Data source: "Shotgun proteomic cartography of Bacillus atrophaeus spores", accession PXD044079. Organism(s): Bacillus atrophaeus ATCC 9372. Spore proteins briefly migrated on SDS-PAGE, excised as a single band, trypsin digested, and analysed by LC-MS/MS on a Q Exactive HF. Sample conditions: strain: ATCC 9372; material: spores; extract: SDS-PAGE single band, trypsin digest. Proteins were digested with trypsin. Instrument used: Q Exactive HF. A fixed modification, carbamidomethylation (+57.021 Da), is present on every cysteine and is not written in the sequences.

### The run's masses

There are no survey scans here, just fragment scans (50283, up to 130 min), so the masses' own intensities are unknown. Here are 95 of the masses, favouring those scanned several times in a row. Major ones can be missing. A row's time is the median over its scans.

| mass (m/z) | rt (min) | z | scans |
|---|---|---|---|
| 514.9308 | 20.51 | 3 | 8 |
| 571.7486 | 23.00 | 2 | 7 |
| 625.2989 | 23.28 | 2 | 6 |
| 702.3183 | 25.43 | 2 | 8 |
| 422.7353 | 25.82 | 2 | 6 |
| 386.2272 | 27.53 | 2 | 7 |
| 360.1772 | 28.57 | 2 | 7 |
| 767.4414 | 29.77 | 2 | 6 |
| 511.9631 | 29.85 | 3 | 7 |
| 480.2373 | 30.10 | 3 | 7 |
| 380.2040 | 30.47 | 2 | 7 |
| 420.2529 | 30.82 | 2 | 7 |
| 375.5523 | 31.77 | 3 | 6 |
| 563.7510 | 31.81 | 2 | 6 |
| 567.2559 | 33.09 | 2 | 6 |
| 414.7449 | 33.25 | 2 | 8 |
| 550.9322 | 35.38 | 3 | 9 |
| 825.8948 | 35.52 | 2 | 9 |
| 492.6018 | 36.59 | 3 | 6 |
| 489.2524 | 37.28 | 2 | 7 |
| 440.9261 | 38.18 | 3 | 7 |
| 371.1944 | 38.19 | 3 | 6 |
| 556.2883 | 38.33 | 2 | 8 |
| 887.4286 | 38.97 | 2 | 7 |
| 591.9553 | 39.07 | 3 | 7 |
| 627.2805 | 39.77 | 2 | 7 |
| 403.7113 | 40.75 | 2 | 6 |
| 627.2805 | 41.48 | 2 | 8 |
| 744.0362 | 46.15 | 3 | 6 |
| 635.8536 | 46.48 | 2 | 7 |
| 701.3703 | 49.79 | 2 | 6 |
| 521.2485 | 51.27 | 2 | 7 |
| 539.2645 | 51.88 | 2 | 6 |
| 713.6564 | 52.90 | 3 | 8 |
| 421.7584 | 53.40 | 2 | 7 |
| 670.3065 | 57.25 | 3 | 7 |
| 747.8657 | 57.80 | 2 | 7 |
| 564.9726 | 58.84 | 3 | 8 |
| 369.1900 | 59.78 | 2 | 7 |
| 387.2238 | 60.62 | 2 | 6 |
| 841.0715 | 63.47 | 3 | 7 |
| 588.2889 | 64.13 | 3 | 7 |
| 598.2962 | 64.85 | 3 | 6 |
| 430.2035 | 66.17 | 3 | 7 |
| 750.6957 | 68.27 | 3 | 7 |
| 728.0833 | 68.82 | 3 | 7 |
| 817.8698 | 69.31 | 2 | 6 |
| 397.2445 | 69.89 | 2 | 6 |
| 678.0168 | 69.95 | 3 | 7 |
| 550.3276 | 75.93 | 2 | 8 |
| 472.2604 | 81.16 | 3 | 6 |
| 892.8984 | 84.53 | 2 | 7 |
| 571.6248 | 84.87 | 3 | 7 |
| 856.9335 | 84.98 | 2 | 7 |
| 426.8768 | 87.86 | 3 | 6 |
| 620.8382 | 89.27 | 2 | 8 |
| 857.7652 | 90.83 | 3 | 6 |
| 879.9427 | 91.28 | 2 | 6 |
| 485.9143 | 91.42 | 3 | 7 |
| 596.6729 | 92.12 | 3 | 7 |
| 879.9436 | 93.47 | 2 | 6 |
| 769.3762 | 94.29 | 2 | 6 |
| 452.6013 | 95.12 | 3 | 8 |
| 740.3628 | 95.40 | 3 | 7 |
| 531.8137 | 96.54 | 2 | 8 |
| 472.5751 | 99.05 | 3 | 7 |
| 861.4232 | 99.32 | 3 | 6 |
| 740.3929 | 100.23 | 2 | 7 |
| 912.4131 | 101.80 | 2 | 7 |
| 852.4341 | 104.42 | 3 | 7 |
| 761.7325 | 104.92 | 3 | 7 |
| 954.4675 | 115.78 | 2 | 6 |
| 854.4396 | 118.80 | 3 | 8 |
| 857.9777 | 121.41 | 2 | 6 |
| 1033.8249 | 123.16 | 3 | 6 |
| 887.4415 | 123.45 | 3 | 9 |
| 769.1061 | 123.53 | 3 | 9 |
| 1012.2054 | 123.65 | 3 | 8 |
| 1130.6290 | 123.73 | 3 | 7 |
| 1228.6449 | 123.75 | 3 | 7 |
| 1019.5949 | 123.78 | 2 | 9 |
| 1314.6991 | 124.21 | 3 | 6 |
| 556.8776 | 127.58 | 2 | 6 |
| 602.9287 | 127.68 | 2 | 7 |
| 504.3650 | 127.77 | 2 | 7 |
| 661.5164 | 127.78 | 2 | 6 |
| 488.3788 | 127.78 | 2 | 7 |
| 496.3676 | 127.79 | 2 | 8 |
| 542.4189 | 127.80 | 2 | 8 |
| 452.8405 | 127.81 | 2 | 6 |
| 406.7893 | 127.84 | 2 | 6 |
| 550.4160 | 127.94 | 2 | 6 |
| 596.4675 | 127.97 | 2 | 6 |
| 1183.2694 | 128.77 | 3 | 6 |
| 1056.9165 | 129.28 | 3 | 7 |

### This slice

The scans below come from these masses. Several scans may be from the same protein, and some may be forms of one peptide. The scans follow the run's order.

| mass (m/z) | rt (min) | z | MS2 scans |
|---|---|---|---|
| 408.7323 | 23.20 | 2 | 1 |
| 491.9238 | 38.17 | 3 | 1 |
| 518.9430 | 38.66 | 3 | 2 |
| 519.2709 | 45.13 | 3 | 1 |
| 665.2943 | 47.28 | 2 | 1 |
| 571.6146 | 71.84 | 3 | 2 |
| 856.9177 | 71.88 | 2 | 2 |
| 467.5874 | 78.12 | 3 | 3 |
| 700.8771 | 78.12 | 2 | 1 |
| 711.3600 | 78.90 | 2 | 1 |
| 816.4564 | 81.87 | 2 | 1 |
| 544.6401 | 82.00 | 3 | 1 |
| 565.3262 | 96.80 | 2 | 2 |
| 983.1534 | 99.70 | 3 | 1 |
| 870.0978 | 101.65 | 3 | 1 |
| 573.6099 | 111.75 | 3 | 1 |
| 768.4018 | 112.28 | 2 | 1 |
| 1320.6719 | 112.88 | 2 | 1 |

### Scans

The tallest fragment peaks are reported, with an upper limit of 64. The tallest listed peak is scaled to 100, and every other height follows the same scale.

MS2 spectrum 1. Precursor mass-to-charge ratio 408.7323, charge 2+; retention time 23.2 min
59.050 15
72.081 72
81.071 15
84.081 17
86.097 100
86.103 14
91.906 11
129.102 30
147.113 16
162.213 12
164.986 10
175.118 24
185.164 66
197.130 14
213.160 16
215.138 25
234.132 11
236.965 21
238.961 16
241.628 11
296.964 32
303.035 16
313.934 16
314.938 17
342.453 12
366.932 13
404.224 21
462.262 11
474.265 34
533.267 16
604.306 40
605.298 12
Best hit: LVAEASAR (98%)
Matched peaks:
59.050 15 unknown
72.081 72 Imm-V
81.071 15 unknown
84.081 17 unknown
86.097 100 Imm-L/I
86.103 14 unknown
91.906 11 unknown
129.102 30 unknown
147.113 16 unknown
162.213 12 unknown
164.986 10 unknown
175.118 24 y(1)
185.164 66 a(2)
197.130 14 unknown
213.160 16 b(2)
215.138 25 unknown
234.132 11 unknown
236.965 21 unknown
238.961 16 unknown
241.628 11 unknown
296.964 32 unknown
303.035 16 unknown
313.934 16 unknown
314.938 17 unknown
342.453 12 unknown
366.932 13 unknown
404.224 21 y(4)
462.262 11 unknown
474.265 34 unknown
533.267 16 y(5)
604.306 40 y(6)
605.298 12 unknown

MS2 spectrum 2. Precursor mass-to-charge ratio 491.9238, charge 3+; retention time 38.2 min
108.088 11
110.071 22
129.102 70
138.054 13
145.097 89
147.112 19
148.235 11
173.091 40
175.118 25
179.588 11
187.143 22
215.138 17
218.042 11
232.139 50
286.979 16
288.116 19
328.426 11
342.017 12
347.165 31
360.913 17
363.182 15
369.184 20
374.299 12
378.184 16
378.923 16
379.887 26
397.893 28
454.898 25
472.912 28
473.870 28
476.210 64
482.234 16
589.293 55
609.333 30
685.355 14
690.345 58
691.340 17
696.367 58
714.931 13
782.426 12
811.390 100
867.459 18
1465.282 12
Best hit: IKQGEEVTLEDGR (99%)
Matched peaks:
108.088 11 unknown
110.071 22 unknown
129.102 70 unknown
138.054 13 unknown
145.097 89 unknown
147.112 19 unknown
148.235 11 unknown
173.091 40 unknown
175.118 25 y(1)
179.588 11 unknown
187.143 22 unknown
215.138 17 unknown
218.042 11 unknown
232.139 50 y(2)
286.979 16 unknown
288.116 19 unknown
328.426 11 unknown
342.017 12 unknown
347.165 31 y(3)
360.913 17 unknown
363.182 15 unknown
369.184 20 unknown
374.299 12 unknown
378.184 16 unknown
378.923 16 unknown
379.887 26 unknown
397.893 28 unknown
454.898 25 unknown
472.912 28 unknown
473.870 28 unknown
476.210 64 y(4)
482.234 16 unknown
589.293 55 y(5)
609.333 30 unknown
685.355 14 b(6)
690.345 58 y(6)
691.340 17 unknown
696.367 58 unknown
714.931 13 unknown
782.426 12 unknown
811.390 100 unknown
867.459 18 b(8)-H2O
1465.282 12 unknown
Likely interfering peptide: TADSGYLTR, 2+, precursor 492.24. Ions: b(2) 173.091, b(3) 288.116, y(5) 609.333, y(6) 696.367, y(7) 811.390

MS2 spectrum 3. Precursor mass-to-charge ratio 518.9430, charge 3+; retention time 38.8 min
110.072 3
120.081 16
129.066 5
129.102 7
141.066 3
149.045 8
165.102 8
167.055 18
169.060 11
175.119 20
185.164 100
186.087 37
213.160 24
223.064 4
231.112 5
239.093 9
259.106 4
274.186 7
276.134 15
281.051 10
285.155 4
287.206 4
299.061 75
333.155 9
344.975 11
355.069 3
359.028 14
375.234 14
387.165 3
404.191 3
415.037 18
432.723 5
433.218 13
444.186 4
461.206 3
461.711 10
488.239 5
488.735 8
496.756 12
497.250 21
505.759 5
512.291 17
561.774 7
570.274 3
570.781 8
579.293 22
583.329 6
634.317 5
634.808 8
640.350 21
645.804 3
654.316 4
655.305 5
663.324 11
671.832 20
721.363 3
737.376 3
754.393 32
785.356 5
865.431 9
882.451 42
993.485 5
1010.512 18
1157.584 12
Best hit: LVGQFQQNGAHTVR (99%)
Matched peaks:
110.072 3 Imm-H
120.081 16 Imm-F
129.066 5 internal GA
129.102 7 unknown
141.066 3 unknown
149.045 8 unknown
165.102 8 unknown
167.055 18 unknown
169.060 11 unknown
175.119 20 y(1)
185.164 100 a(2)
186.087 37 internal GQ
213.160 24 b(2)
223.064 4 unknown
231.112 5 unknown
239.093 9 unknown
259.106 4 unknown
274.186 7 y(2)
276.134 15 internal QF
281.051 10 unknown
285.155 4 internal VGQ
287.206 4 unknown
299.061 75 unknown
333.155 9 internal GQF
344.975 11 unknown
355.069 3 unknown
359.028 14 unknown
375.234 14 y(3)
387.165 3 unknown
404.191 3 internal QFQ
415.037 18 unknown
432.723 5 y(8)-H2O^2
433.218 13 y(8)-NH3^2
444.186 4 unknown
461.206 3 unknown
461.711 10 unknown
488.239 5 unknown
488.735 8 unknown
496.756 12 y(9)-H2O^2
497.250 21 y(9)-NH3^2
505.759 5 y(9)^2
512.291 17 y(4)
561.774 7 unknown
570.274 3 unknown
570.781 8 y(10)-NH3^2
579.293 22 y(10)^2
583.329 6 y(5)
634.317 5 y(11)-H2O^2
634.808 8 y(11)-NH3^2
640.350 21 y(6)
645.804 3 unknown
654.316 4 unknown
655.305 5 unknown
663.324 11 y(12)-NH3^2
671.832 20 y(12)^2
721.363 3 y(13)^2
737.376 3 unknown
754.393 32 y(7)
785.356 5 unknown
865.431 9 y(8)-NH3
882.451 42 y(8)
993.485 5 y(9)-NH3
1010.512 18 y(9)
1157.584 12 y(10)

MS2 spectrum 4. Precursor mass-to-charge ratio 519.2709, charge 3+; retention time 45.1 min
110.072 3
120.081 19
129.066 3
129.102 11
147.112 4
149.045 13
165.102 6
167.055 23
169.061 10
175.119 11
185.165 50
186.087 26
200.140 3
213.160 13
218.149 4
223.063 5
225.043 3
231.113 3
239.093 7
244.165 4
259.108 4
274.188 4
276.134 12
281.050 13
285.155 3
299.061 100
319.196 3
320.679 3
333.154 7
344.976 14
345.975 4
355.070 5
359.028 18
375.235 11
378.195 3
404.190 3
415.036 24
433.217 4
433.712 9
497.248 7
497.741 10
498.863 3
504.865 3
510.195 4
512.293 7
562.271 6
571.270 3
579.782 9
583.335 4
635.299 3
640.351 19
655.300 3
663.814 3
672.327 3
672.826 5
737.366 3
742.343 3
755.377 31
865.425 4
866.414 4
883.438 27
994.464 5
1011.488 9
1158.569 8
Relative to scan 3, this peptide measures about 0.98 Da heavier. Recurring here: that scan's b(2), y(1), y(2), y(3), y(4), y(5) and y(6). Shifted by that mass, divided by the ion's charge: that scan's y(7) to 755.377, y(8) to 883.438, y(9) to 1011.488, y(10) to 1158.569, y(10)^2 to 579.782.
Best hit: LVGQFQQN[Deamidated]GAHTVR (99%)
Matched peaks:
110.072 3 Imm-H
120.081 19 Imm-F
129.066 3 internal GA
129.102 11 unknown
147.112 4 unknown
149.045 13 unknown
165.102 6 unknown
167.055 23 unknown
169.061 10 unknown
175.119 11 y(1)
185.165 50 a(2)
186.087 26 internal GQ
200.140 3 unknown
213.160 13 b(2)
218.149 4 unknown
223.063 5 unknown
225.043 3 unknown
231.113 3 unknown
239.093 7 unknown
244.165 4 unknown
259.108 4 unknown
274.188 4 y(2)
276.134 12 internal QF
281.050 13 unknown
285.155 3 internal VGQ
299.061 100 unknown
319.196 3 unknown
320.679 3 y(6)^2
333.154 7 internal GQF
344.976 14 unknown
345.975 4 unknown
355.070 5 unknown
359.028 18 unknown
375.235 11 y(3)
378.195 3 y(7)^2
404.190 3 internal QFQ
415.036 24 unknown
433.217 4 y(8)-H2O^2
433.712 9 y(8)-NH3^2
497.248 7 y(9)-H2O^2
497.741 10 y(9)-NH3^2
498.863 3 unknown
504.865 3 unknown
510.195 4 unknown
512.293 7 y(4)
562.271 6 unknown
571.270 3 y(10)-NH3^2
579.782 9 y(10)^2
583.335 4 y(5)
635.299 3 y(11)-NH3^2
640.351 19 y(6)
655.300 3 unknown
663.814 3 y(12)-NH3^2
672.327 3 y(12)^2
672.826 5 unknown
737.366 3 y(7)-H2O
742.343 3 unknown
755.377 31 y(7)
865.425 4 y(8)-H2O
866.414 4 y(8)-NH3
883.438 27 y(8)
994.464 5 y(9)-NH3
1011.488 9 y(9)
1158.569 8 y(10)

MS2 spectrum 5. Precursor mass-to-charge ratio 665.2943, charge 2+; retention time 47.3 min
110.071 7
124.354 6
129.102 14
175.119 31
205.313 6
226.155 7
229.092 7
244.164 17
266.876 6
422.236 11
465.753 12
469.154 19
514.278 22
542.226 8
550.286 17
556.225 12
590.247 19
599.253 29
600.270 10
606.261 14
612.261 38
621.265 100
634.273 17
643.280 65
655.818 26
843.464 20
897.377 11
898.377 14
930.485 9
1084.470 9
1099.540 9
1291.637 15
Best hit: no confident match

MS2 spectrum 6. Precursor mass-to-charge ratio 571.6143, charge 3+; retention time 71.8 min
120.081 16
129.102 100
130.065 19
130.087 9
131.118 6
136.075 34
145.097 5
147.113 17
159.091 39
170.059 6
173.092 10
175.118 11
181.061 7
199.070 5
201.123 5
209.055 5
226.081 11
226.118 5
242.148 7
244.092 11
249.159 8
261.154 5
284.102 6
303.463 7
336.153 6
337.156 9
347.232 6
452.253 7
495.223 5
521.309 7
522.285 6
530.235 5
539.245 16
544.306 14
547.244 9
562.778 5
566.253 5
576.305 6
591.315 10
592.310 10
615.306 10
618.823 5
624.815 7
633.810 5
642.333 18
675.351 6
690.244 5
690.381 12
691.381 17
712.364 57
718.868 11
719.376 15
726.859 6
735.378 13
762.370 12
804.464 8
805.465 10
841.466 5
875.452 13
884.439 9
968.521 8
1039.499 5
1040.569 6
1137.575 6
Best hit: ENWNESLKPYYAAK (99%)
Matched peaks:
120.081 16 unknown
129.102 100 y(1)-H2O
130.065 19 unknown
130.087 9 y(1)-NH3
131.118 6 unknown
136.075 34 Imm-Y
145.097 5 y(3)^2
147.113 17 y(1)
159.091 39 Imm-W
170.059 6 unknown
173.092 10 unknown
175.118 11 unknown
181.061 7 unknown
199.070 5 unknown
201.123 5 y(2)-NH3
209.055 5 unknown
226.081 11 b(2)-H2O
226.118 5 unknown
242.148 7 unknown
244.092 11 b(2)
249.159 8 unknown
261.154 5 unknown
284.102 6 unknown
303.463 7 unknown
336.153 6 unknown
337.156 9 unknown
347.232 6 unknown
452.253 7 y(4)
495.223 5 internal PYYA
521.309 7 unknown
522.285 6 unknown
530.235 5 unknown
539.245 16 unknown
544.306 14 unknown
547.244 9 unknown
562.778 5 unknown
566.253 5 unknown
576.305 6 y(10)-H2O^2
591.315 10 unknown
592.310 10 unknown
615.306 10 y(5)
618.823 5 unknown
624.815 7 unknown
633.810 5 y(11)-NH3^2
642.333 18 y(11)^2
675.351 6 unknown
690.244 5 unknown
690.381 12 unknown
691.381 17 unknown
712.364 57 y(6)
718.868 11 unknown
719.376 15 unknown
726.859 6 y(12)-NH3^2
735.378 13 y(12)^2
762.370 12 unknown
804.464 8 unknown
805.465 10 unknown
841.466 5 unknown
875.452 13 unknown
884.439 9 unknown
968.521 8 unknown
1039.499 5 unknown
1040.569 6 y(9)
1137.575 6 unknown

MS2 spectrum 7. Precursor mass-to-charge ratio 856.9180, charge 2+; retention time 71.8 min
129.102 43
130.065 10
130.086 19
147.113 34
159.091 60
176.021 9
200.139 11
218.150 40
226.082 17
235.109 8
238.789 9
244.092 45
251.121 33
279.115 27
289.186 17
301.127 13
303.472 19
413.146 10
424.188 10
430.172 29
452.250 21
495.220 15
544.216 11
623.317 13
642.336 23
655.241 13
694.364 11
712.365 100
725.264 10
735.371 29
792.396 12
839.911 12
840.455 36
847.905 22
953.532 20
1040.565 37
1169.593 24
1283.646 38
The same neutral mass as scan 6, at another charge and at about the same time. The peaks in common include that scan's b(2), y(1), y(4), y(6), y(9), y(11)^2 and y(12)^2.
Best hit: ENWNESLKPYYAAK (99%)
Matched peaks:
129.102 43 y(1)-H2O
130.065 10 unknown
130.086 19 y(1)-NH3
147.113 34 y(1)
159.091 60 Imm-W
176.021 9 unknown
200.139 11 y(2)-H2O
218.150 40 y(2)
226.082 17 b(2)-H2O
235.109 8 internal YA
238.789 9 unknown
244.092 45 b(2)
251.121 33 unknown
279.115 27 unknown
289.186 17 y(3)
301.127 13 internal NW
303.472 19 unknown
413.146 10 b(3)-NH3
424.188 10 internal PYY
430.172 29 b(3)
452.250 21 y(4)
495.220 15 internal PYYA
544.216 11 b(4)
623.317 13 unknown
642.336 23 y(11)^2
655.241 13 b(5)-H2O
694.364 11 unknown
712.365 100 y(6)
725.264 10 unknown
735.371 29 y(12)^2
792.396 12 y(13)^2
839.911 12 unknown
840.455 36 y(7)
847.905 22 precursor-H2O^2
953.532 20 y(8)
1040.565 37 y(9)
1169.593 24 unknown
1283.646 38 y(11)

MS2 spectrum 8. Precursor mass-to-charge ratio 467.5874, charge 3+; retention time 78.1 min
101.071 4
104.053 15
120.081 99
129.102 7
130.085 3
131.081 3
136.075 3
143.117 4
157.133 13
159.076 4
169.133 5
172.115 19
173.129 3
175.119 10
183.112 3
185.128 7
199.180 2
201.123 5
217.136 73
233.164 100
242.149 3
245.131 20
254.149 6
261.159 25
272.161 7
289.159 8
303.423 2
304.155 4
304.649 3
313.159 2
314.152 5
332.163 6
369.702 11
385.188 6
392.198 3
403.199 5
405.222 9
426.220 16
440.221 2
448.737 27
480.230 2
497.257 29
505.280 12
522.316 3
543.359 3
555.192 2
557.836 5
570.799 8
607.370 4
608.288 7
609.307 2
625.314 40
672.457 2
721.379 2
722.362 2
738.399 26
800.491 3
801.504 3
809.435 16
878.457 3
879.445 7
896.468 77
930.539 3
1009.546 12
Best hit: FIMISALQAHNR (99%)
Matched peaks:
101.071 4 Imm-Q
104.053 15 Imm-M
120.081 99 Imm-F
129.102 7 unknown
130.085 3 unknown
131.081 3 internal SA-CO
136.075 3 unknown
143.117 4 unknown
157.133 13 internal AL-CO
159.076 4 internal SA
169.133 5 unknown
172.115 19 unknown
173.129 3 internal IS-CO
175.119 10 y(1)
183.112 3 internal IS-H2O
185.128 7 internal AL
199.180 2 unknown
201.123 5 internal IS
217.136 73 internal IM-CO
233.164 100 a(2)
242.149 3 internal LQ
245.131 20 internal IM
254.149 6 internal ISA-H2O
261.159 25 b(2)
272.161 7 internal ISA
289.159 8 y(2)
303.423 2 unknown
304.155 4 unknown
304.649 3 y(5)-NH3^2
313.159 2 y(5)^2
314.152 5 internal MIS-H2O
332.163 6 internal MIS
369.702 11 y(6)^2
385.188 6 unknown
392.198 3 b(3)
403.199 5 internal MISA
405.222 9 y(7)^2
426.220 16 y(3)
440.221 2 y(8)-NH3^2
448.737 27 y(8)^2
480.230 2 y(4)-NH3
497.257 29 y(4)
505.280 12 b(4)
522.316 3 unknown
543.359 3 unknown
555.192 2 unknown
557.836 5 unknown
570.799 8 y(10)^2
607.370 4 unknown
608.288 7 y(5)-NH3
609.307 2 unknown
625.314 40 y(5)
672.457 2 unknown
721.379 2 unknown
722.362 2 unknown
738.399 26 y(6)
800.491 3 unknown
801.504 3 unknown
809.435 16 y(7)
878.457 3 y(8)-H2O
879.445 7 y(8)-NH3
896.468 77 y(8)
930.539 3 unknown
1009.546 12 y(9)

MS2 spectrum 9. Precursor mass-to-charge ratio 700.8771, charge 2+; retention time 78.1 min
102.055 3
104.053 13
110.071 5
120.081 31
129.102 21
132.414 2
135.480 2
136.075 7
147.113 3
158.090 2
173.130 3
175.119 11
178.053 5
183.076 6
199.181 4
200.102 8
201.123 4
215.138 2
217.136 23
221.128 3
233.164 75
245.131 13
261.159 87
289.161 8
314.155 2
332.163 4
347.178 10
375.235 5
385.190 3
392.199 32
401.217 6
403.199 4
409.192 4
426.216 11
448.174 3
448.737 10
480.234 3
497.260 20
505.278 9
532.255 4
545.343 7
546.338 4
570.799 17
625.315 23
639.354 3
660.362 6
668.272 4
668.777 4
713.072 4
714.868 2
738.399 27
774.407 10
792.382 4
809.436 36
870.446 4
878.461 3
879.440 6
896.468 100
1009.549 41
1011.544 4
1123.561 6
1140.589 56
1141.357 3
Same neutral mass as scan 8, in a different charge state and at about the same time. The peaks in common include that scan's y(4), y(5), y(6), y(7), y(8), y(8)^2, y(9) and y(10)^2.
Best hit: FIMISALQAHNR (99%)
Matched peaks:
102.055 3 unknown
104.053 13 Imm-M
110.071 5 Imm-H
120.081 31 Imm-F
129.102 21 unknown
132.414 2 unknown
135.480 2 unknown
136.075 7 unknown
147.113 3 unknown
158.090 2 y(1)-NH3
173.130 3 internal IS-CO
175.119 11 y(1)
178.053 5 unknown
183.076 6 unknown
199.181 4 unknown
200.102 8 internal QA
201.123 4 internal IS
215.138 2 unknown
217.136 23 internal IM-CO
221.128 3 unknown
233.164 75 a(2)
245.131 13 internal IM
261.159 87 b(2)
289.161 8 y(2)
314.155 2 internal MIS-H2O
332.163 4 internal MIS
347.178 10 unknown
375.235 5 unknown
385.190 3 unknown
392.199 32 b(3)
401.217 6 unknown
403.199 4 internal MISA
409.192 4 y(3)-NH3
426.216 11 y(3)
448.174 3 unknown
448.737 10 y(8)^2
480.234 3 y(4)-NH3
497.260 20 y(4)
505.278 9 b(4)
532.255 4 unknown
545.343 7 unknown
546.338 4 unknown
570.799 17 y(10)^2
625.315 23 y(5)
639.354 3 unknown
660.362 6 unknown
668.272 4 unknown
668.777 4 unknown
713.072 4 unknown
714.868 2 unknown
738.399 27 y(6)
774.407 10 unknown
792.382 4 unknown
809.436 36 y(7)
870.446 4 unknown
878.461 3 y(8)-H2O
879.440 6 y(8)-NH3
896.468 100 y(8)
1009.549 41 y(9)
1011.544 4 unknown
1123.561 6 y(10)-NH3
1140.589 56 y(10)
1141.357 3 unknown

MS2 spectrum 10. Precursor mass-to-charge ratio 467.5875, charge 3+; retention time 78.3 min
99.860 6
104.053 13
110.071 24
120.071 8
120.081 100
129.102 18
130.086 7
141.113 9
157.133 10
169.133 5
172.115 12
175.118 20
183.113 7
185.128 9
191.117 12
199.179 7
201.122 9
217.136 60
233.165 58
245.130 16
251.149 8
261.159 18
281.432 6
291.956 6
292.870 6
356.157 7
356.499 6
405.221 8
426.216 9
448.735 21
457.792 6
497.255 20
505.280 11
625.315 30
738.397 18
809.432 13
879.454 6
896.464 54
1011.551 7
Same precursor as scan 8 and at about the same time. Recurring here: that scan's y(3), y(4), y(5), y(6), y(7), y(7)^2, y(8) and y(8)^2.
Best hit: FIMISALQAHNR (99%)
Matched peaks:
99.860 6 unknown
104.053 13 Imm-M
110.071 24 Imm-H
120.071 8 unknown
120.081 100 Imm-F
129.102 18 unknown
130.086 7 unknown
141.113 9 unknown
157.133 10 internal AL-CO
169.133 5 unknown
172.115 12 unknown
175.118 20 y(1)
183.113 7 internal IS-H2O
185.128 9 internal AL
191.117 12 unknown
199.179 7 unknown
201.122 9 internal IS
217.136 60 internal IM-CO
233.165 58 a(2)
245.130 16 internal IM
251.149 8 unknown
261.159 18 b(2)
281.432 6 unknown
291.956 6 unknown
292.870 6 unknown
356.157 7 unknown
356.499 6 unknown
405.221 8 y(7)^2
426.216 9 y(3)
448.735 21 y(8)^2
457.792 6 unknown
497.255 20 y(4)
505.280 11 b(4)
625.315 30 y(5)
738.397 18 y(6)
809.432 13 y(7)
879.454 6 unknown
896.464 54 y(8)
1011.551 7 unknown

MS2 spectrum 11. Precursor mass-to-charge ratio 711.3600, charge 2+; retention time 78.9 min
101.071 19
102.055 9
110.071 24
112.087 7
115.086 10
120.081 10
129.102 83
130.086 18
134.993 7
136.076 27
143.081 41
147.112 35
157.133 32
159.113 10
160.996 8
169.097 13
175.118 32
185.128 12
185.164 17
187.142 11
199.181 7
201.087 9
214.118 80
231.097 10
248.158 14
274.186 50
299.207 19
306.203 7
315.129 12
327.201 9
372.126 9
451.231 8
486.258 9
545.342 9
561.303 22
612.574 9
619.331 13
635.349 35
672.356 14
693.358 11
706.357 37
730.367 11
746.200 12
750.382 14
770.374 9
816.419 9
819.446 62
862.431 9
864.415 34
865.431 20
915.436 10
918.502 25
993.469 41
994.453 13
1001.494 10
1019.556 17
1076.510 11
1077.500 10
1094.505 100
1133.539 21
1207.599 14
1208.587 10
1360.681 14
Best hit: GSSGNTVLSELETK (99%)
Matched peaks:
101.071 19 unknown
102.055 9 Imm-E
110.071 24 unknown
112.087 7 unknown
115.086 10 unknown
120.081 10 unknown
129.102 83 y(1)-H2O
130.086 18 y(1)-NH3
134.993 7 unknown
136.076 27 unknown
143.081 41 unknown
147.112 35 y(1)
157.133 32 unknown
159.113 10 unknown
160.996 8 unknown
169.097 13 unknown
175.118 32 unknown
185.128 12 unknown
185.164 17 unknown
187.142 11 unknown
199.181 7 unknown
201.087 9 unknown
214.118 80 unknown
231.097 10 unknown
248.158 14 y(2)
274.186 50 unknown
299.207 19 unknown
306.203 7 unknown
315.129 12 unknown
327.201 9 unknown
372.126 9 unknown
451.231 8 unknown
486.258 9 unknown
545.342 9 unknown
561.303 22 unknown
612.574 9 unknown
619.331 13 y(5)
635.349 35 unknown
672.356 14 unknown
693.358 11 unknown
706.357 37 y(6)
730.367 11 unknown
746.200 12 unknown
750.382 14 unknown
770.374 9 unknown
816.419 9 unknown
819.446 62 y(7)
862.431 9 unknown
864.415 34 unknown
865.431 20 unknown
915.436 10 unknown
918.502 25 y(8)
993.469 41 unknown
994.453 13 unknown
1001.494 10 unknown
1019.556 17 y(9)
1076.510 11 unknown
1077.500 10 unknown
1094.505 100 unknown
1133.539 21 unknown
1207.599 14 unknown
1208.587 10 unknown
1360.681 14 unknown
Likely interfering peptide: AAAITENDALFER, 2+, precursor 710.86. Ions: b(2) 143.081, y(1) 175.118, b(3) 214.118, b(4) 327.201, y(3) 451.231, y(5) 635.349, y(7) 864.415, y(9) 1094.505

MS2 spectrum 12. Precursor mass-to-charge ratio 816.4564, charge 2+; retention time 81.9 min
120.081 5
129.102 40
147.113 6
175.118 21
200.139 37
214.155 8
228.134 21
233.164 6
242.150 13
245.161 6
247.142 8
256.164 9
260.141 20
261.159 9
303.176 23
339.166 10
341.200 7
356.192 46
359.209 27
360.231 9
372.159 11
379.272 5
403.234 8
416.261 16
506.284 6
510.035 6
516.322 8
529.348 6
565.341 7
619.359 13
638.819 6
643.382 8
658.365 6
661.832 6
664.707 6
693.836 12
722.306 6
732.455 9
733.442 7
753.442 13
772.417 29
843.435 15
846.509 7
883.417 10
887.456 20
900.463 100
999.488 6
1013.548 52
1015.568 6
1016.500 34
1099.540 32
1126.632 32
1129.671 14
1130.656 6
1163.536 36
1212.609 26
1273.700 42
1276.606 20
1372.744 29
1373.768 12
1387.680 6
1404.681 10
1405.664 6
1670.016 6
Best hit: MKVFLIGANGQIGQR (98%)
Matched peaks:
120.081 5 Imm-F
129.102 40 unknown
147.113 6 unknown
175.118 21 y(1)
200.139 37 unknown
214.155 8 internal QI-CO
228.134 21 unknown
233.164 6 internal FL-CO
242.150 13 internal QI
245.161 6 unknown
247.142 8 internal VF
256.164 9 unknown
260.141 20 b(2)
261.159 9 internal FL
303.176 23 y(2)
339.166 10 unknown
341.200 7 b(3)-H2O
356.192 46 unknown
359.209 27 b(3)
360.231 9 unknown
372.159 11 unknown
379.272 5 unknown
403.234 8 unknown
416.261 16 unknown
506.284 6 b(4)
510.035 6 unknown
516.322 8 unknown
529.348 6 unknown
565.341 7 unknown
619.359 13 b(5)
638.819 6 unknown
643.382 8 unknown
658.365 6 y(6)
661.832 6 unknown
664.707 6 unknown
693.836 12 unknown
722.306 6 unknown
732.455 9 b(6)
733.442 7 unknown
753.442 13 unknown
772.417 29 y(7)
843.435 15 y(8)
846.509 7 unknown
883.417 10 unknown
887.456 20 unknown
900.463 100 y(9)
999.488 6 unknown
1013.548 52 y(10)
1015.568 6 unknown
1016.500 34 unknown
1099.540 32 unknown
1126.632 32 y(11)
1129.671 14 unknown
1130.656 6 unknown
1163.536 36 unknown
1212.609 26 unknown
1273.700 42 y(12)
1276.606 20 unknown
1372.744 29 y(13)
1373.768 12 unknown
1387.680 6 unknown
1404.681 10 unknown
1405.664 6 unknown
1670.016 6 unknown
Likely interfering peptide: NLQIM[Oxidation]EDENLIQR, 2+, precursor 816.41. Ions: b(2) 228.134, b(3) 356.192, y(3) 416.261, y(4) 529.348, y(7) 887.456, y(8) 1016.500, y(9) 1163.536, y(11) 1404.681

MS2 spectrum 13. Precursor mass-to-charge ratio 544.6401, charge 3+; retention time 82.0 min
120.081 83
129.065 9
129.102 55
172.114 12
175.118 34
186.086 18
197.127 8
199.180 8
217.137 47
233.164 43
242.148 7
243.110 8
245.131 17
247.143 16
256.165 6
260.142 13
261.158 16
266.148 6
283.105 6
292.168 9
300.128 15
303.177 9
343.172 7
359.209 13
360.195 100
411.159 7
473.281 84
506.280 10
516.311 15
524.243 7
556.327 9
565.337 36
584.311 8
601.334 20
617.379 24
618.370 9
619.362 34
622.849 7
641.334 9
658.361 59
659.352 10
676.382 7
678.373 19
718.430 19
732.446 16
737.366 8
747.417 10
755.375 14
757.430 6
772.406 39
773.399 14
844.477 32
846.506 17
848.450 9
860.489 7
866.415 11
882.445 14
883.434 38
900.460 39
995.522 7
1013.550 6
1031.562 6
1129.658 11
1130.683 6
Same neutral mass as scan 12, at another charge and at about the same time. Recurring here: that scan's b(5), b(6), y(1), y(2), y(6), y(7), y(9) and y(10).
Best hit: MKVFLIGANGQIGQR (98%)
Matched peaks:
120.081 83 Imm-F
129.065 9 internal GA
129.102 55 unknown
172.114 12 unknown
175.118 34 y(1)
186.086 18 internal AN
197.127 8 unknown
199.180 8 unknown
217.137 47 unknown
233.164 43 internal FL-CO
242.148 7 internal QI
243.110 8 internal GAN
245.131 17 b(4)-NH3^2
247.143 16 internal VF
256.165 6 unknown
260.142 13 b(2)
261.158 16 internal FL
266.148 6 unknown
283.105 6 unknown
292.168 9 unknown
300.128 15 internal NGQ
303.177 9 y(2)
343.172 7 y(3)-NH3
359.209 13 b(3)
360.195 100 y(3)
411.159 7 unknown
473.281 84 y(4)
506.280 10 b(4)
516.311 15 unknown
524.243 7 unknown
556.327 9 unknown
565.337 36 unknown
584.311 8 y(5)-NH3
601.334 20 y(5)
617.379 24 unknown
618.370 9 unknown
619.362 34 b(5)
622.849 7 unknown
641.334 9 y(6)-NH3
658.361 59 y(6)
659.352 10 unknown
676.382 7 unknown
678.373 19 y(13)-NH3^2
718.430 19 unknown
732.446 16 b(6)
737.366 8 unknown
747.417 10 unknown
755.375 14 y(7)-NH3
757.430 6 unknown
772.406 39 y(7)
773.399 14 unknown
844.477 32 unknown
846.506 17 unknown
848.450 9 unknown
860.489 7 unknown
866.415 11 unknown
882.445 14 unknown
883.434 38 y(9)-NH3
900.460 39 y(9)
995.522 7 unknown
1013.550 6 y(10)
1031.562 6 b(10)
1129.658 11 unknown
1130.683 6 unknown

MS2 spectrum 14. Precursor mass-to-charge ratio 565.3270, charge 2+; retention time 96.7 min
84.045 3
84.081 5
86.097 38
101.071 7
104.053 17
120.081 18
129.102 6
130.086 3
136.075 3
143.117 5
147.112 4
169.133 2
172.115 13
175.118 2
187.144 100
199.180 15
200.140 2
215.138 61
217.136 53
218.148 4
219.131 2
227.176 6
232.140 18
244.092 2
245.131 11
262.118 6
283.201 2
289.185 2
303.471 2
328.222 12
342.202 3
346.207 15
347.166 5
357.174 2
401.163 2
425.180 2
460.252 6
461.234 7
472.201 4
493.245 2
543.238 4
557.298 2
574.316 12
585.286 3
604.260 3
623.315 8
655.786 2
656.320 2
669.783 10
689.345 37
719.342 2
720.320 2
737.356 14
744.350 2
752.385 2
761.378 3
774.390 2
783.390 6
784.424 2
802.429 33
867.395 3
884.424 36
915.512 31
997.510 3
Best hit: TLLIDLDGAAK (99%)
Matched peaks:
84.045 3 unknown
84.081 5 Imm-K-NH3
86.097 38 Imm-L/I
101.071 7 unknown
104.053 17 unknown
120.081 18 unknown
129.102 6 y(1)-H2O
130.086 3 y(1)-NH3
136.075 3 unknown
143.117 5 unknown
147.112 4 y(1)
169.133 2 unknown
172.115 13 unknown
175.118 2 unknown
187.144 100 a(2)
199.180 15 internal LL-CO
200.140 2 y(2)-H2O
215.138 61 b(2)
217.136 53 unknown
218.148 4 y(2)
219.131 2 unknown
227.176 6 internal LL
232.140 18 unknown
244.092 2 internal DGA
245.131 11 unknown
262.118 6 unknown
283.201 2 unknown
289.185 2 y(3)
303.471 2 unknown
328.222 12 b(3)
342.202 3 internal LID
346.207 15 y(4)
347.166 5 unknown
357.174 2 internal LDGA
401.163 2 internal DLDG
425.180 2 unknown
460.252 6 unknown
461.234 7 y(5)
472.201 4 unknown
493.245 2 unknown
543.238 4 unknown
557.298 2 unknown
574.316 12 y(6)
585.286 3 unknown
604.260 3 unknown
623.315 8 unknown
655.786 2 unknown
656.320 2 unknown
669.783 10 unknown
689.345 37 y(7)
719.342 2 unknown
720.320 2 unknown
737.356 14 unknown
744.350 2 unknown
752.385 2 unknown
761.378 3 unknown
774.390 2 unknown
783.390 6 unknown
784.424 2 y(8)-H2O
802.429 33 y(8)
867.395 3 unknown
884.424 36 unknown
915.512 31 y(9)
997.510 3 unknown
Likely interfering peptide: MIFNYLDGR, 2+, precursor 564.78. Ions: y(1) 175.118, y(2) 232.140, b(2) 245.131, y(3) 347.166, y(4) 460.252, y(5) 623.315, y(6) 737.356, y(7) 884.424, y(8) 997.510

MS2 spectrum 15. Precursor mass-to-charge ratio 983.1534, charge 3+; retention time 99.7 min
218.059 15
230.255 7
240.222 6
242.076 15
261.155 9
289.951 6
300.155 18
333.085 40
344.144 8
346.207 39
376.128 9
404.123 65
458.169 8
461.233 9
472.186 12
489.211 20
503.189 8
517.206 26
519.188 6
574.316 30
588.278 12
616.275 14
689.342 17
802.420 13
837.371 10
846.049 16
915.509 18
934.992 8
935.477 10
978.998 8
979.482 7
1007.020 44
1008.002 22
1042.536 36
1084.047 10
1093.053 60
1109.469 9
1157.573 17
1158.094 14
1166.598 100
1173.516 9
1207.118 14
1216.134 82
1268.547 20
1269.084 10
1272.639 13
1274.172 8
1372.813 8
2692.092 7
Compared with scan 14, this peptide measures about 1817.80 Da heavier. The peaks in common include that scan's y(4), y(5), y(6), y(7), y(8) and y(9).
Best hit: GCDAIVFTAGSGGSTGHDKTLLIDLDGAAK (99%)
Matched peaks:
218.059 15 b(2)
230.255 7 unknown
240.222 6 unknown
242.076 15 unknown
261.155 9 unknown
289.951 6 unknown
300.155 18 internal DAI
333.085 40 b(3)
344.144 8 internal DLD
346.207 39 y(4)
376.128 9 a(4)
404.123 65 b(4)
458.169 8 unknown
461.233 9 y(5)
472.186 12 unknown
489.211 20 a(5)
503.189 8 unknown
517.206 26 b(5)
519.188 6 unknown
574.316 30 y(6)
588.278 12 a(6)
616.275 14 b(6)
689.342 17 y(7)
802.420 13 y(8)
837.371 10 unknown
846.049 16 unknown
915.509 18 y(9)
934.992 8 y(19)^2
935.477 10 unknown
978.998 8 unknown
979.482 7 unknown
1007.020 44 y(21)^2
1008.002 22 unknown
1042.536 36 y(22)^2
1084.047 10 y(23)-H2O^2
1093.053 60 y(23)^2
1109.469 9 unknown
1157.573 17 y(24)-H2O^2
1158.094 14 y(24)-NH3^2
1166.598 100 y(24)^2
1173.516 9 unknown
1207.118 14 y(25)-H2O^2
1216.134 82 y(25)^2
1268.547 20 unknown
1269.084 10 unknown
1272.639 13 unknown
1274.172 8 unknown
1372.813 8 unknown
2692.092 7 unknown

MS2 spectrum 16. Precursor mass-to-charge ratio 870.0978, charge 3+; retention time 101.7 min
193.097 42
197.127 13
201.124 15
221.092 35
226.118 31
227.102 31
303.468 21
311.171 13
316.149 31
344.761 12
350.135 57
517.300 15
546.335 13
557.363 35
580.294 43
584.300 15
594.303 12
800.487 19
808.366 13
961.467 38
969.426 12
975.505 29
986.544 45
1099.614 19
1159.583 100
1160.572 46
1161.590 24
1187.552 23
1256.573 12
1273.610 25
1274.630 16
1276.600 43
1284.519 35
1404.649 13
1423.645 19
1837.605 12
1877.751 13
Best hit: AEGWIHSVCDEPQIGEGSVPTVLK (60%)
Matched peaks:
193.097 42 unknown
197.127 13 unknown
201.124 15 unknown
221.092 35 unknown
226.118 31 unknown
227.102 31 unknown
303.468 21 unknown
311.171 13 unknown
316.149 31 unknown
344.761 12 unknown
350.135 57 unknown
517.300 15 unknown
546.335 13 unknown
557.363 35 y(5)
580.294 43 unknown
584.300 15 unknown
594.303 12 unknown
800.487 19 y(8)
808.366 13 unknown
961.467 38 unknown
969.426 12 unknown
975.505 29 unknown
986.544 45 y(10)
1099.614 19 y(11)
1159.583 100 unknown
1160.572 46 unknown
1161.590 24 unknown
1187.552 23 unknown
1256.573 12 unknown
1273.610 25 unknown
1274.630 16 unknown
1276.600 43 unknown
1284.519 35 b(11)
1404.649 13 unknown
1423.645 19 unknown
1837.605 12 unknown
1877.751 13 unknown

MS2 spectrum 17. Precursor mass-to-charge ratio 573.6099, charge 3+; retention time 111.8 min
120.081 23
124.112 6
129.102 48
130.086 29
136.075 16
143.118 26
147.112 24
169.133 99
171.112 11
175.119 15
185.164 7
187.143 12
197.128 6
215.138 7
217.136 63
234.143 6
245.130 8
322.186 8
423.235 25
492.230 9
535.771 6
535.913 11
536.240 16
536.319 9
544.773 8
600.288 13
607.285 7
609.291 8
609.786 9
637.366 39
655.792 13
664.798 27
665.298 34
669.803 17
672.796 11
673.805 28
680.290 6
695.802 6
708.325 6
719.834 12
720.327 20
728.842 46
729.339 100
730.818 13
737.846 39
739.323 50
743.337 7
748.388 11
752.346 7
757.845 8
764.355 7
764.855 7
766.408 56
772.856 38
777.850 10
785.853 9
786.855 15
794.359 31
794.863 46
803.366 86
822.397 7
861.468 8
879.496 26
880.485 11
Best hit: LAHDYFHSTTEQAAK (50%)
Matched peaks:
120.081 23 Imm-F
124.112 6 unknown
129.102 48 y(1)-H2O
130.086 29 y(1)-NH3
136.075 16 Imm-Y
143.118 26 unknown
147.112 24 y(1)
169.133 99 unknown
171.112 11 unknown
175.119 15 unknown
185.164 7 unknown
187.143 12 unknown
197.128 6 unknown
215.138 7 unknown
217.136 63 unknown
234.143 6 unknown
245.130 8 unknown
322.186 8 b(3)
423.235 25 unknown
492.230 9 unknown
535.771 6 unknown
535.913 11 y(14)^3
536.240 16 unknown
536.319 9 unknown
544.773 8 unknown
600.288 13 unknown
607.285 7 unknown
609.291 8 unknown
609.786 9 unknown
637.366 39 unknown
655.792 13 unknown
664.798 27 unknown
665.298 34 unknown
669.803 17 unknown
672.796 11 unknown
673.805 28 unknown
680.290 6 unknown
695.802 6 unknown
708.325 6 unknown
719.834 12 unknown
720.327 20 unknown
728.842 46 unknown
729.339 100 b(6)-H2O
730.818 13 unknown
737.846 39 unknown
739.323 50 unknown
743.337 7 unknown
748.388 11 y(7)
752.346 7 unknown
757.845 8 unknown
764.355 7 unknown
764.855 7 unknown
766.408 56 unknown
772.856 38 unknown
777.850 10 b(14)-H2O^2
785.853 9 unknown
786.855 15 b(14)^2
794.359 31 y(14)-H2O^2
794.863 46 y(14)-NH3^2
803.366 86 y(14)^2
822.397 7 unknown
861.468 8 unknown
879.496 26 unknown
880.485 11 unknown
Likely interfering peptide: AVNGEGPTLIETLTFR, 3+, precursor 573.31. Ions: b(2) 171.112, y(1) 175.119, y(3) 423.235, y(4) 536.319, y(5) 637.366, y(6) 766.408, y(7) 879.496

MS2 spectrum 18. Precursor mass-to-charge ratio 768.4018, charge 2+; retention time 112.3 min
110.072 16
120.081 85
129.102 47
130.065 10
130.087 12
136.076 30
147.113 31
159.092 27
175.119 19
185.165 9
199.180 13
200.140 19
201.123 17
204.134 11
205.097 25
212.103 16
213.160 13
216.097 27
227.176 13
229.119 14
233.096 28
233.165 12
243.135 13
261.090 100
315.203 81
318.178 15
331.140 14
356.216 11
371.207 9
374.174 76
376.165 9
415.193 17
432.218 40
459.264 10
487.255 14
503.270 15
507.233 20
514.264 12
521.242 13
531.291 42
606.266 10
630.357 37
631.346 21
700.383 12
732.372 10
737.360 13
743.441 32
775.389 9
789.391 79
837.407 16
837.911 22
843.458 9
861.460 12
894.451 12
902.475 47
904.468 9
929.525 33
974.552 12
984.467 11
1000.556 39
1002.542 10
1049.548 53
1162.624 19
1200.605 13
Best hit: MELLFLGTGAGMPAK (99%)
Matched peaks:
110.072 16 unknown
120.081 85 Imm-F
129.102 47 y(1)-H2O
130.065 10 unknown
130.087 12 y(1)-NH3
136.076 30 unknown
147.113 31 y(1)
159.092 27 unknown
175.119 19 unknown
185.165 9 unknown
199.180 13 internal LL-CO
200.140 19 y(2)-H2O
201.123 17 y(2)-NH3
204.134 11 unknown
205.097 25 unknown
212.103 16 unknown
213.160 13 unknown
216.097 27 internal GTG
227.176 13 internal LL
229.119 14 unknown
233.096 28 a(2)
233.165 12 unknown
243.135 13 internal EL
261.090 100 b(2)
315.203 81 y(3)
318.178 15 unknown
331.140 14 unknown
356.216 11 internal ELL
371.207 9 unknown
374.174 76 b(3)
376.165 9 unknown
415.193 17 unknown
432.218 40 unknown
459.264 10 a(4)
487.255 14 b(4)
503.270 15 unknown
507.233 20 unknown
514.264 12 unknown
521.242 13 unknown
531.291 42 unknown
606.266 10 unknown
630.357 37 unknown
631.346 21 unknown
700.383 12 unknown
732.372 10 y(8)
737.360 13 unknown
743.441 32 unknown
775.389 9 unknown
789.391 79 y(9)
837.407 16 unknown
837.911 22 unknown
843.458 9 unknown
861.460 12 unknown
894.451 12 unknown
902.475 47 y(10)
904.468 9 unknown
929.525 33 unknown
974.552 12 unknown
984.467 11 unknown
1000.556 39 unknown
1002.542 10 unknown
1049.548 53 y(11)
1162.624 19 y(12)
1200.605 13 unknown
Likely interfering peptide: FGSGWAWLVVNNGK, 2+, precursor 767.89. Ions: y(2) 204.134, b(2) 205.097, y(3) 318.178, y(4) 432.218, y(5) 531.291, b(6) 606.266, y(6) 630.357, y(7) 743.441, y(8) 929.525, y(9) 1000.556

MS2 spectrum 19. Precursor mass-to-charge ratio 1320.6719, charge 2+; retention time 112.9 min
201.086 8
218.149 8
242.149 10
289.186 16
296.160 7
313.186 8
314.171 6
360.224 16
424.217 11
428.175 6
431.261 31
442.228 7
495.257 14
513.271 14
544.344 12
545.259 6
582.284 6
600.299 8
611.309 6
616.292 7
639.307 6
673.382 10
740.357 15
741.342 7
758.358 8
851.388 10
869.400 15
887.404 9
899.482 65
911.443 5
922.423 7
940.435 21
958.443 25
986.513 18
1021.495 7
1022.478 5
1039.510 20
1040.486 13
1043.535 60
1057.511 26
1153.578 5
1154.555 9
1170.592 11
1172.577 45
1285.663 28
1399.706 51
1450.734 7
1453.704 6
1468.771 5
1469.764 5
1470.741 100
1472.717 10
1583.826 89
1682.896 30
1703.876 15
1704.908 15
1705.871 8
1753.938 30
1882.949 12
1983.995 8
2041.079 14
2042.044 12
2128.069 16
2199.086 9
Best hit: EALQASGTEAVIANLEGSPEEIAAAAK (99%)
Matched peaks:
201.086 8 b(2)
218.149 8 y(2)
242.149 10 internal LQ
289.186 16 y(3)
296.160 7 b(3)-H2O
313.186 8 internal ALQ
314.171 6 b(3)
360.224 16 y(4)
424.217 11 b(4)-H2O
428.175 6 unknown
431.261 31 y(5)
442.228 7 b(4)
495.257 14 b(5)-H2O
513.271 14 b(5)
544.344 12 y(6)
545.259 6 unknown
582.284 6 b(6)-H2O
600.299 8 b(6)
611.309 6 unknown
616.292 7 unknown
639.307 6 b(7)-H2O
673.382 10 y(7)
740.357 15 b(8)-H2O
741.342 7 b(8)-NH3
758.358 8 b(8)
851.388 10 unknown
869.400 15 b(9)-H2O
887.404 9 b(9)
899.482 65 y(9)
911.443 5 unknown
922.423 7 unknown
940.435 21 b(10)-H2O
958.443 25 b(10)
986.513 18 y(10)
1021.495 7 unknown
1022.478 5 unknown
1039.510 20 b(11)-H2O
1040.486 13 b(11)-NH3
1043.535 60 y(11)
1057.511 26 b(11)
1153.578 5 b(12)-NH3
1154.555 9 y(12)-H2O
1170.592 11 b(12)
1172.577 45 y(12)
1285.663 28 y(13)
1399.706 51 y(14)
1450.734 7 b(15)-H2O
1453.704 6 y(15)-NH3
1468.771 5 b(15)
1469.764 5 b(15) iso1
1470.741 100 y(15)
1472.717 10 unknown
1583.826 89 y(16)
1682.896 30 y(17)
1703.876 15 unknown
1704.908 15 unknown
1705.871 8 unknown
1753.938 30 y(18)
1882.949 12 y(19)
1983.995 8 y(20)
2041.079 14 unknown
2042.044 12 unknown
2128.069 16 y(22)
2199.086 9 y(23)

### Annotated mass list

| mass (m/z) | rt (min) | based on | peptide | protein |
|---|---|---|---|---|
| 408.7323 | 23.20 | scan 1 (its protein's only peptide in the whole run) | LVAEASAR | Translocase with flippase function for teichoic acid synthesis involved in spore cortex synthesis (A0ABM5LZB8) (rests on one peptide) |
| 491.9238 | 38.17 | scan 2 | IKQGEEVTLEDGR | rnz |
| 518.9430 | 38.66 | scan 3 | LVGQFQQNGAHTVR | Epimerase (A0ABM5LUL8) |
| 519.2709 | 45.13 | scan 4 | LVGQFQQN[Deamidated]GAHTVR | Epimerase (A0ABM5LUL8) |
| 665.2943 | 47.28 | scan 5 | no label | - |
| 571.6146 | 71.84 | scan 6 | ENWNESLKPYYAAK | Epimerase (A0ABM5LUL8) |
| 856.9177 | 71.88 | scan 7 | ENWNESLKPYYAAK | Epimerase (A0ABM5LUL8) |
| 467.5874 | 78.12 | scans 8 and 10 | FIMISALQAHNR | Epimerase (A0ABM5LUL8) |
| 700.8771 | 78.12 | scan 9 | FIMISALQAHNR | Epimerase (A0ABM5LUL8) |
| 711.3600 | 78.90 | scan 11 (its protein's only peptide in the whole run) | GSSGNTVLSELETK | DUF4097 domain-containing protein (A0ABM5M0Q7) (rests on one peptide) |
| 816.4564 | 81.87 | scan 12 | MKVFLIGANGQIGQR | Epimerase (A0ABM5LUL8) |
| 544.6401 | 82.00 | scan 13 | MKVFLIGANGQIGQR | Epimerase (A0ABM5LUL8) |
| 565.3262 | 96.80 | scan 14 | TLLIDLDGAAK | Epimerase (A0ABM5LUL8) |
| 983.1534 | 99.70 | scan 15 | GCDAIVFTAGSGGSTGHDKTLLIDLDGAAK | Epimerase (A0ABM5LUL8) |
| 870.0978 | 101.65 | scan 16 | AEGWIHSVCDEPQIGEGSVPTVLK (uncertain) | DUF72 domain-containing protein (A0ABN3ZHS0), if the peptide is right |
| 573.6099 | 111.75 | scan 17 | LAHDYFHSTTEQAAK (only a guess) | rnz, if the peptide is right |
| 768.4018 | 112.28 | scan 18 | MELLFLGTGAGMPAK | rnz |
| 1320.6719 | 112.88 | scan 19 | EALQASGTEAVIANLEGSPEEIAAAAK | Epimerase (A0ABM5LUL8) |

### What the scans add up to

- Scans 2 and 18: 2 peptides of Ribonuclease Z (rnz, A0ABM5LYM2). These scans cover residues 1-15 and 177-189 of its 308 residues. Scan 17 may belong here too.
- Scans 3, 4, 6, 7, 8, 9, 10, 12, 13, 14, 15 and 19: 7 peptides of Epimerase (BATR1942_02740, A0ABM5LUL8). These scans cover residues 1-29, 39-95 and 108-133 of its 214 residues.